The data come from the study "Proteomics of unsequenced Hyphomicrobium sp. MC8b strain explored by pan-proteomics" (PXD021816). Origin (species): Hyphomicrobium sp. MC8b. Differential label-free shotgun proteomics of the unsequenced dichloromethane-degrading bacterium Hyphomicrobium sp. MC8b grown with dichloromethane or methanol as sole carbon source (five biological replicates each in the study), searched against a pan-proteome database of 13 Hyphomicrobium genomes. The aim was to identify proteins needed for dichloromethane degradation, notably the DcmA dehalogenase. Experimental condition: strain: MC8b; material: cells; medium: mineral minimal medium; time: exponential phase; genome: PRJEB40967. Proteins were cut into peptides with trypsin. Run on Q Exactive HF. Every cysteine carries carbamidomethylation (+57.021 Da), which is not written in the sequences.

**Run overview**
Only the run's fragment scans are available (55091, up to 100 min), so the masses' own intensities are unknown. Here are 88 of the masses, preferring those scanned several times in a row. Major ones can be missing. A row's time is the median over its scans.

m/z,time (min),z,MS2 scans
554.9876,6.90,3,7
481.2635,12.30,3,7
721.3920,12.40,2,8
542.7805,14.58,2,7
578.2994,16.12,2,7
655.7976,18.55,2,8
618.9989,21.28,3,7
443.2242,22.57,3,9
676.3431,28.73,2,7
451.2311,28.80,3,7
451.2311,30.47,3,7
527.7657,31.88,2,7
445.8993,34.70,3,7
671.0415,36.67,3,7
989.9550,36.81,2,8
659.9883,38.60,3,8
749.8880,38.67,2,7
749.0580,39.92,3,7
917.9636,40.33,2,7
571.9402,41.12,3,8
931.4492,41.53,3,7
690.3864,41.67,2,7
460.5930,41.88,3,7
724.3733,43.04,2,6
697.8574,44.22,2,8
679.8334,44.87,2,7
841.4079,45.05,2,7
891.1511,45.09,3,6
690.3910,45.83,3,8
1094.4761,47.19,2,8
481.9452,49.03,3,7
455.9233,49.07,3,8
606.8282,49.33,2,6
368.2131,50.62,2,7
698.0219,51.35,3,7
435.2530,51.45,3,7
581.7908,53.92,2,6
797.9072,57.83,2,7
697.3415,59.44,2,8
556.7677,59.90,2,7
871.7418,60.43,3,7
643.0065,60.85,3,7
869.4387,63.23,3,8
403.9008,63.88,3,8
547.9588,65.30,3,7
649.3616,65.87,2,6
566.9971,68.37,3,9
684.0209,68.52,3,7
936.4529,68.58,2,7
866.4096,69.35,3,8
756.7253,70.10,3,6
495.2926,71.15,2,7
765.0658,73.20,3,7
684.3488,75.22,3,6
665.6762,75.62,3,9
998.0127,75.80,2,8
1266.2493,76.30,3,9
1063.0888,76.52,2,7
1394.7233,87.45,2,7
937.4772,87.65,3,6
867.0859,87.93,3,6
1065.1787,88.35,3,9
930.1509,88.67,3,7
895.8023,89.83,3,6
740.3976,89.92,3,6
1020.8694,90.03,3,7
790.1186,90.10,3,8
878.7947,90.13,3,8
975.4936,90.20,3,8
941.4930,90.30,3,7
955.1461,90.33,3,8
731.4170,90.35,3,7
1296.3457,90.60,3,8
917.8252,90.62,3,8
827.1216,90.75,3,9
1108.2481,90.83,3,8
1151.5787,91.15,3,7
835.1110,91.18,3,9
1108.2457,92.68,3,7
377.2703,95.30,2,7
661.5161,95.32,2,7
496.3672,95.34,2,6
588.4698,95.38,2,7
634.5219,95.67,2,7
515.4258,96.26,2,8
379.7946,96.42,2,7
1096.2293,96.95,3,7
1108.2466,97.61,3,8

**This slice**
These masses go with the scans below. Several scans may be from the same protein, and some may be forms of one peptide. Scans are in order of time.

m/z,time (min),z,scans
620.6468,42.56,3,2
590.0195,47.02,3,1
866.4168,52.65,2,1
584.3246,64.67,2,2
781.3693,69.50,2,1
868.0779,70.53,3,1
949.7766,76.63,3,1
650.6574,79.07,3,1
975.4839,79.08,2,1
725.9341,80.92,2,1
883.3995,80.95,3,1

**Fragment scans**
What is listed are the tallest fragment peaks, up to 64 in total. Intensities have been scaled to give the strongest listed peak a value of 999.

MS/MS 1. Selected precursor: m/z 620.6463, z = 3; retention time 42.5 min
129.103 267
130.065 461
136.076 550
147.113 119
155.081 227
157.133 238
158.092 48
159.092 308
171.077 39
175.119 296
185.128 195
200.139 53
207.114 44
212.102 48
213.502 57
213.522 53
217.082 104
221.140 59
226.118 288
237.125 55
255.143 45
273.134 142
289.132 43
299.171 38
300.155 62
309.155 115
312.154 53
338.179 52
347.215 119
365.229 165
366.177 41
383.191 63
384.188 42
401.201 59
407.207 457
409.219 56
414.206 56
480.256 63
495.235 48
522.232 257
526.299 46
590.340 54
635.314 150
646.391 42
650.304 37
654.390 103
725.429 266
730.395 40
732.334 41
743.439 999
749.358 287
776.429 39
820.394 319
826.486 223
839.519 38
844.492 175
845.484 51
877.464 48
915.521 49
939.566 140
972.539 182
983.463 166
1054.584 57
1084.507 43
What each peak is: {"136.076": "imm. Y", "407.207": "y3", "820.394": "y7", "159.092": "imm. W", "175.119": "y1", "226.118": "internal-PGA", "749.358": "y6", "522.232": "y4", "983.463": "y8", "365.229": "b3", "635.314": "y5", "347.215": "b3-H2O", "309.155": "y5-H2O++", "590.340": "b6", "877.464": "b8", "158.092": "y1-NH3", "1084.507": "y9", "289.132": "y2-NH3", "732.334": "y6-NH3", "366.177": "y6-H2O++", "776.429": "b7", "299.171": "internal-ANI"}
Peptide: KVHPGAWTYANIDTMR (99%)
Likely interfering peptide: LADTIASHLAVK/2 at m/z 619.86, with y1 147.113, b2 185.128, b3 300.155, b4 401.201, y6 654.390, y7 725.429, y9 939.566, y10 1054.584

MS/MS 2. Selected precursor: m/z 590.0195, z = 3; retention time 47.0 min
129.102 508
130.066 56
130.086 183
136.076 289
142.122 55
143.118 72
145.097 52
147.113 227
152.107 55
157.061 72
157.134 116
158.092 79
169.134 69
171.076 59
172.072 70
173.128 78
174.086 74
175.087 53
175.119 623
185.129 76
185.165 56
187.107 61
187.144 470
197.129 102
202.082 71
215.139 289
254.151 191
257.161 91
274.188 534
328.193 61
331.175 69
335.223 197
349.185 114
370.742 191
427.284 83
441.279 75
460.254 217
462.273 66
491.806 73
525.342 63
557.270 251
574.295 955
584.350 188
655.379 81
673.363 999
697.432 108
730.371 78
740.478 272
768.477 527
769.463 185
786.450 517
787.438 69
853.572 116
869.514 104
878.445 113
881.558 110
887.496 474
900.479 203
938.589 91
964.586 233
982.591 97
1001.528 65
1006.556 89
What each peak is: {"673.363": "y6", "574.295": "y5", "175.119": "y1", "274.188": "y2", "768.477": "b7", "786.450": "y7", "887.496": "y8", "187.144": "internal-LT-CO", "215.139": "internal-LT", "740.478": "a7", "557.270": "y5-NH3", "964.586": "b9-H2O", "460.254": "y4", "584.350": "b5", "157.134": "internal-LA-CO", "881.558": "b8", "697.432": "b6", "197.129": "internal-LT-H2O", "257.161": "y2-NH3", "158.092": "y1-NH3", "185.129": "internal-LA", "441.279": "b8++", "491.806": "b9++", "172.072": "internal-NG"}
Peptide: LKRGELALTLVNGEVR (98%)

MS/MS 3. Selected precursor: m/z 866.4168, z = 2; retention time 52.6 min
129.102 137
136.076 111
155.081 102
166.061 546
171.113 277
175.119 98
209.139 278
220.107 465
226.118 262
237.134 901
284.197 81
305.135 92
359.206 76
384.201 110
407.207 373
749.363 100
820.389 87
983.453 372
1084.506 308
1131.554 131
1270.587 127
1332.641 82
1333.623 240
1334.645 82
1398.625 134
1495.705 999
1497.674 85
Relative to scan 1, this peptide measures about 128.10 Da lighter. Shared peaks include that scan's y1, y3, y7, y8 and y9. Moved by the same mass: that scan's b3 to 237.134 (b2 here), b8 to 749.363 (b7 here).
What each peak is: {"1495.705": "y13", "237.134": "b2", "407.207": "y3", "983.453": "y8", "1084.506": "y9", "209.139": "a2", "226.118": "internal-PGA", "1398.625": "y12", "1270.587": "y10", "136.076": "imm. Y", "155.081": "internal-PG", "749.363": "b7", "175.119": "y1", "820.389": "y7"}
Peptide: VHPGAWTYANIDTMR (99%)

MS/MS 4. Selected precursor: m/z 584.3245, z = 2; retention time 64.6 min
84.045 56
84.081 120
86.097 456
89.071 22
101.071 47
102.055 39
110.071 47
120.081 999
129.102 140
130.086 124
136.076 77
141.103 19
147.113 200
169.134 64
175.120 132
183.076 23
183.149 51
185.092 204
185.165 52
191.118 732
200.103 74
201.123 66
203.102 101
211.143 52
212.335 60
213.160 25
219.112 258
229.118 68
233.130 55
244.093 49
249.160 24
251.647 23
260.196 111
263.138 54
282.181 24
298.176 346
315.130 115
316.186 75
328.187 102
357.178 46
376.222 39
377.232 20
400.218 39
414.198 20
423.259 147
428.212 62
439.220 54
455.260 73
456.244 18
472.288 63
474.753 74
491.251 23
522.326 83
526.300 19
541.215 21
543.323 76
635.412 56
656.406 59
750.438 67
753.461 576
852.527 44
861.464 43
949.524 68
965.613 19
What each peak is: {"120.081": "imm. F", "191.118": "a2", "86.097": "imm. L/I", "219.112": "b2", "147.113": "y1", "423.259": "y3", "129.102": "y1-H2O", "130.086": "y1-NH3", "84.081": "imm. K-NH3", "315.130": "internal-AQD", "260.196": "y2", "328.187": "internal-DIV", "522.326": "y4", "136.076": "imm. Y", "200.103": "internal-AQ", "229.118": "internal-DI", "750.438": "y6", "201.123": "internal-DI-CO", "428.212": "internal-AQDI", "84.045": "imm. Q-NH3", "635.412": "y5", "263.138": "internal-VY", "185.165": "internal-IV-CO", "244.093": "internal-QD", "101.071": "imm. Q", "357.178": "internal-QDI", "861.464": "y7-NH3", "376.222": "internal-IVY", "213.160": "internal-IV", "491.251": "internal-DIVY", "456.244": "internal-QDIV"}
Peptide: AFAQDIVYLK (99%)

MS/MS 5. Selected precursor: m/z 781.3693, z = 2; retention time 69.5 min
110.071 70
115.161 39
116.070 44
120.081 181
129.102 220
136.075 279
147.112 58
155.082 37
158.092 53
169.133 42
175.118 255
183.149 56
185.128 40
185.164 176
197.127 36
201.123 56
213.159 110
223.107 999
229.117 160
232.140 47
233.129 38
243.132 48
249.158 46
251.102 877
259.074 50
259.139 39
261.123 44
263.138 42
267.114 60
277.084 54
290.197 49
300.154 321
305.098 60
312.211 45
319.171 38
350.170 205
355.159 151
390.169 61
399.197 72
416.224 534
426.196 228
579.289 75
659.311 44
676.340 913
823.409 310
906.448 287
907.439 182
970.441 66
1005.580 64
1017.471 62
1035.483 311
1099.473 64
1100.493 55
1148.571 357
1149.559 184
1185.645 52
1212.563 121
What each peak is: {"223.107": "a2", "676.340": "y6", "251.102": "b2", "416.224": "y4", "1148.571": "y10-CH4SO", "1035.483": "y9-CH4SO", "823.409": "y7", "906.448": "y8-CH4SO", "136.075": "imm. Y", "175.118": "y1", "350.170": "b3", "120.081": "imm. F", "185.164": "internal-VL-CO", "1212.563": "y10", "213.159": "internal-VL", "579.289": "y5", "399.197": "y4-NH3", "970.441": "y8", "390.169": "internal-LEM[+15.9949]", "277.084": "internal-EM[+15.9949]", "158.092": "y1-NH3", "259.074": "internal-EM[+15.9949]-H2O", "243.132": "internal-LE", "232.140": "y2", "659.311": "y6-NH3", "261.123": "internal-PY", "263.138": "internal-YV", "233.129": "internal-PY-CO", "319.171": "y3"}
Peptide: SYVLEM[+15.9949]FPYPSGR (99%)

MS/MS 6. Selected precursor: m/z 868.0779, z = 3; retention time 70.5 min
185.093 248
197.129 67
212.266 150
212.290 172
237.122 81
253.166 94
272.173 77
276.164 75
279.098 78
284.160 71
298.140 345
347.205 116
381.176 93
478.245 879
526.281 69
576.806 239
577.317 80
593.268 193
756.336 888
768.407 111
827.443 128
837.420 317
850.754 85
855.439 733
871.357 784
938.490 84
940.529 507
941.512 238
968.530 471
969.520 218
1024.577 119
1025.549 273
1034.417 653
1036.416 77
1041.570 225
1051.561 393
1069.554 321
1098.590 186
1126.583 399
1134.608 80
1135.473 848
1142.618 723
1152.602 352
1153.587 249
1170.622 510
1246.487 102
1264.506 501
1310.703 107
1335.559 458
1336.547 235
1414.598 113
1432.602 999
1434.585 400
What each peak is: {"1432.602": "y12", "756.336": "y6", "478.245": "y4", "1135.473": "y9", "871.357": "y7", "855.439": "b7", "1142.618": "a10", "1034.417": "y8", "1170.622": "b10", "940.529": "a8", "1264.506": "y10", "968.530": "b8", "1335.559": "y11", "1051.561": "b9-H2O", "1152.602": "b10-H2O", "298.140": "internal-PAE", "1069.554": "b9", "837.420": "b7-H2O", "1153.587": "b10-NH3", "576.806": "b10-H2O++", "1041.570": "a9", "593.268": "y5", "827.443": "a7", "347.205": "y3", "1414.598": "y12-H2O", "768.407": "b6", "1246.487": "y10-H2O", "253.166": "b2-NH3", "279.098": "internal-YD", "276.164": "y2", "526.281": "b9-H2O++"}
Peptide: IRFTYSSLTTPAETYDYDMATR (99%)

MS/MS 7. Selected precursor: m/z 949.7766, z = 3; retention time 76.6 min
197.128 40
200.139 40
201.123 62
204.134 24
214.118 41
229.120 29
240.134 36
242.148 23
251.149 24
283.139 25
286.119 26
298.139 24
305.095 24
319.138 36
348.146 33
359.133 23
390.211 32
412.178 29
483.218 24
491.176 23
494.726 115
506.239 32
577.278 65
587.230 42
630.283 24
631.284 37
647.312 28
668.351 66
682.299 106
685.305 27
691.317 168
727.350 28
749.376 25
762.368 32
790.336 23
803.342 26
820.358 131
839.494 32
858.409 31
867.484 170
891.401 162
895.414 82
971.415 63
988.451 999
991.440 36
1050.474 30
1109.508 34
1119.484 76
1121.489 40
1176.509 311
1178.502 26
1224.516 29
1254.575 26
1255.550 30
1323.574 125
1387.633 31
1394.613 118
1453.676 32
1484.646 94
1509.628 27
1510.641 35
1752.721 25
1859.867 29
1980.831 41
What each peak is: {"988.451": "y9", "1176.509": "y11", "867.484": "b8", "691.317": "y6", "891.401": "y8", "820.358": "y7", "1323.574": "y12", "1394.613": "y13", "494.726": "y9++", "1119.484": "y10", "577.278": "y5", "971.415": "y9-NH3", "587.230": "internal-PMGWD", "1980.831": "y18", "214.118": "internal-NV", "200.139": "b2", "319.138": "internal-GFN", "240.134": "b3-NH3", "1510.641": "y14 13C", "506.239": "y4", "1453.676": "b13", "412.178": "internal-PAEN", "1859.867": "b17", "727.350": "b13++", "1509.628": "y14", "803.342": "y7-NH3", "286.119": "internal-PMG", "1752.721": "y16", "251.149": "internal-LH", "483.218": "internal-PAENA", "298.139": "internal-PAE", "359.133": "internal-GWD"}
Peptide: AKGFNVLHPMGWDAFGMPAENAAMER (99%)

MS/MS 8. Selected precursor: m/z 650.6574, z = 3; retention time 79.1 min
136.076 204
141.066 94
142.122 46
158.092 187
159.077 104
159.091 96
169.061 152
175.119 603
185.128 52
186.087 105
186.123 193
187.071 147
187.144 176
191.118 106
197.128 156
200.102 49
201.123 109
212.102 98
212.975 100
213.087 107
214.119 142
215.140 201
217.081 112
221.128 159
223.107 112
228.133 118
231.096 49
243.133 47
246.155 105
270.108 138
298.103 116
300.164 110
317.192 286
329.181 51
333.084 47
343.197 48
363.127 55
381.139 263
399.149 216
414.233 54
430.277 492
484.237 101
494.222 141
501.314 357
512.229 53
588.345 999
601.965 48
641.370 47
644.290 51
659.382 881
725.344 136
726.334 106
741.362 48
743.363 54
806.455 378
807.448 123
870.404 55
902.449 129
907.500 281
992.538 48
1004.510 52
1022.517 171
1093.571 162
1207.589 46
What each peak is: {"588.345": "y6", "659.382": "y7", "175.119": "y1", "430.277": "y4", "806.455": "y8", "501.314": "y5", "317.192": "y3", "907.500": "y9", "399.149": "b4-H2O", "215.140": "internal-TL", "186.123": "internal-NV-CO", "158.092": "y1-NH3", "187.144": "internal-TL-CO", "1022.517": "y10", "1093.571": "y11", "197.128": "internal-TL-H2O", "169.061": "b2-H2O", "187.071": "b2", "214.119": "internal-NV", "725.344": "b7-H2O", "902.449": "y18-NH3++", "228.133": "internal-LN", "298.103": "b3-H2O", "217.081": "internal-DT", "300.164": "y3-NH3", "213.087": "internal-ET-H2O", "726.334": "b7-NH3", "186.087": "internal-NA", "246.155": "y2", "159.077": "a2", "743.363": "b7", "512.229": "b5-H2O", "1004.510": "y10-H2O", "185.128": "internal-AL", "329.181": "internal-TLN", "644.290": "b6", "231.096": "internal-ET", "343.197": "internal-ASAL", "641.370": "y7-H2O", "1207.589": "y12"}
Peptide: EGETLNVNADTFASALAAR (99%)

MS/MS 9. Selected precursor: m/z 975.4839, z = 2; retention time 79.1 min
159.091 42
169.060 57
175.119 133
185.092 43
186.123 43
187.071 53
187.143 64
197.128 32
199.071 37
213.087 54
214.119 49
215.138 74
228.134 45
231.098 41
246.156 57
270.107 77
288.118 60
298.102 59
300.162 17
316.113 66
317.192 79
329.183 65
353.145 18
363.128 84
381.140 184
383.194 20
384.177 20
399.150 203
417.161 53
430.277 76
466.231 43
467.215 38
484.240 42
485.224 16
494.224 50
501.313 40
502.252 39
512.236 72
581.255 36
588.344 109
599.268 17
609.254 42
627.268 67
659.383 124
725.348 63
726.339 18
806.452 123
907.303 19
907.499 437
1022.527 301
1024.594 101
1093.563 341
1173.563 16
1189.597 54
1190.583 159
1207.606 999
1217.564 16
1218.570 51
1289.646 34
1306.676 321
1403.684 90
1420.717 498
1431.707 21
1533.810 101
The same neutral mass as scan 8, at another charge and at about the same time. The peaks in common include scan 8's y5, y6, y7, y8, y9, y10, y11 and y12.
What each peak is: {"1207.606": "y12", "1420.717": "y14", "907.499": "y9", "1093.563": "y11", "1306.676": "y13", "1022.527": "y10", "399.150": "b4-H2O", "1190.583": "y12-NH3", "175.119": "y1", "659.383": "y7", "806.452": "y8", "588.344": "y6", "1533.810": "y15", "1403.684": "y14-NH3", "317.192": "y3", "430.277": "y4", "215.138": "internal-TL", "512.236": "b5-H2O", "627.268": "b6-NH3", "316.113": "b3", "329.183": "internal-TLN", "187.143": "internal-TL-CO", "725.348": "b7-H2O", "288.118": "a3", "298.102": "b3-H2O", "246.156": "y2", "169.060": "b2-H2O", "213.087": "internal-ET-H2O", "1189.597": "y12-H2O", "187.071": "b2", "417.161": "b4", "214.119": "internal-NV", "228.134": "internal-LN", "186.123": "internal-NV-CO", "231.098": "internal-ET", "501.313": "y5", "1289.646": "y13-NH3", "197.128": "internal-TL-H2O"}
Peptide: EGETLNVNADTFASALAAR (99%)

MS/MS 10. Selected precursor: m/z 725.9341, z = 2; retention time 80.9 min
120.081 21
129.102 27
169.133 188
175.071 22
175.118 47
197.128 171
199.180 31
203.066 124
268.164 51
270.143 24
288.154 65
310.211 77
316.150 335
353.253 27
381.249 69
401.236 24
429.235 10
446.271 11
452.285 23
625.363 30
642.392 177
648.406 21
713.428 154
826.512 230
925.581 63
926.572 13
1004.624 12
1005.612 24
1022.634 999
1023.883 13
What each peak is: {"1022.634": "y10", "316.150": "b3", "826.512": "y8", "169.133": "internal-PV-CO", "642.392": "y6", "197.128": "internal-PV", "713.428": "y7", "203.066": "b2", "310.211": "internal-IPV", "381.249": "internal-PVIA", "288.154": "a3", "925.581": "y9", "268.164": "internal-APV", "175.118": "y1", "401.236": "a4", "175.071": "a2", "1004.624": "y10-H2O", "446.271": "y4", "429.235": "b4"}
Peptide: SDLIPVIAPVAISR (99%)

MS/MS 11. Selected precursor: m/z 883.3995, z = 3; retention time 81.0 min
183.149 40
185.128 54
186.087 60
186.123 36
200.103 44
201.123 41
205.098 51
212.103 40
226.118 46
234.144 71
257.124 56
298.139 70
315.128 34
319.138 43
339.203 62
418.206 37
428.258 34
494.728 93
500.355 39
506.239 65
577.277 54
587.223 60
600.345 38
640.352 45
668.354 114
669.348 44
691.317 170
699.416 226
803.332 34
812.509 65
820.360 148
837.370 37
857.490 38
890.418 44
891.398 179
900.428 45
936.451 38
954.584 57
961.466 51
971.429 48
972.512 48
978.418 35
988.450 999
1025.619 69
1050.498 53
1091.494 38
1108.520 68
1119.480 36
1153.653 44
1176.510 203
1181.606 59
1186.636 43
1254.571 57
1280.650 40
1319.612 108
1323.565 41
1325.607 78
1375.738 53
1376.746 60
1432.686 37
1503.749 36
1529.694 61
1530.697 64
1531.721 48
Against scan 7, the neutral mass is about 199.13 Da lighter. The peaks in common include that scan's y5, y6, y7, y8, y9, y9++, y10 and y11. Moved by the same mass: that scan's b8 to 668.354 (b6 here), b13 to 1254.571 (b11 here).
What each peak is: {"988.450": "y9", "1176.510": "y11", "891.398": "y8", "691.317": "y6", "820.360": "y7", "668.354": "b6", "494.728": "y9++", "1325.607": "b12", "298.139": "internal-PAE", "506.239": "y4", "1530.697": "b14 13C", "1529.694": "b14", "186.087": "internal-NA", "587.223": "internal-PMGWD", "1254.571": "b11", "257.124": "internal-NAA", "577.277": "y5", "205.098": "b2", "971.429": "y9-NH3", "640.352": "a6", "319.138": "b3", "418.206": "b4", "1119.480": "y10", "803.332": "y7-NH3", "315.128": "internal-AEN"}
Peptide: GFNVLHPMGWDAFGMPAENAAMER (99%)

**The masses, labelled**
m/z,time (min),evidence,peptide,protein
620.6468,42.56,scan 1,KVHPGAWTYANIDTMR,leuS
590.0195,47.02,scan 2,LKRGELALTLVNGEVR,-
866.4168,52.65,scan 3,VHPGAWTYANIDTMR,leuS
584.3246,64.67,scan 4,AFAQDIVYLK,argB
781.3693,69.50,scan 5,SYVLEM[+15.9949]FPYPSGR,leuS
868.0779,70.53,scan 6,IRFTYSSLTTPAETYDYDMATR,-
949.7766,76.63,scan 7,AKGFNVLHPMGWDAFGMPAENAAMER,a variant or close relative of leuS
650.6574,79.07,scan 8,EGETLNVNADTFASALAAR,argB
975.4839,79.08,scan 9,EGETLNVNADTFASALAAR,argB
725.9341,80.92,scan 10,SDLIPVIAPVAISR,argB
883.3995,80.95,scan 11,GFNVLHPMGWDAFGMPAENAAMER,leuS

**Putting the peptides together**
- Scans 1, 3, 5, 7 and 11: 5 peptides of Leucine--tRNA ligase (leuS, A0A1I7NSD5, Hyphomicrobium facile) or of its close relatives.
- Scans 4, 8, 9 and 10: 3 peptides of Acetylglutamate kinase (argB, A0A1I7NU68, Hyphomicrobium facile). These scans cover residues 61-70 and 189-221 of its 318 residues.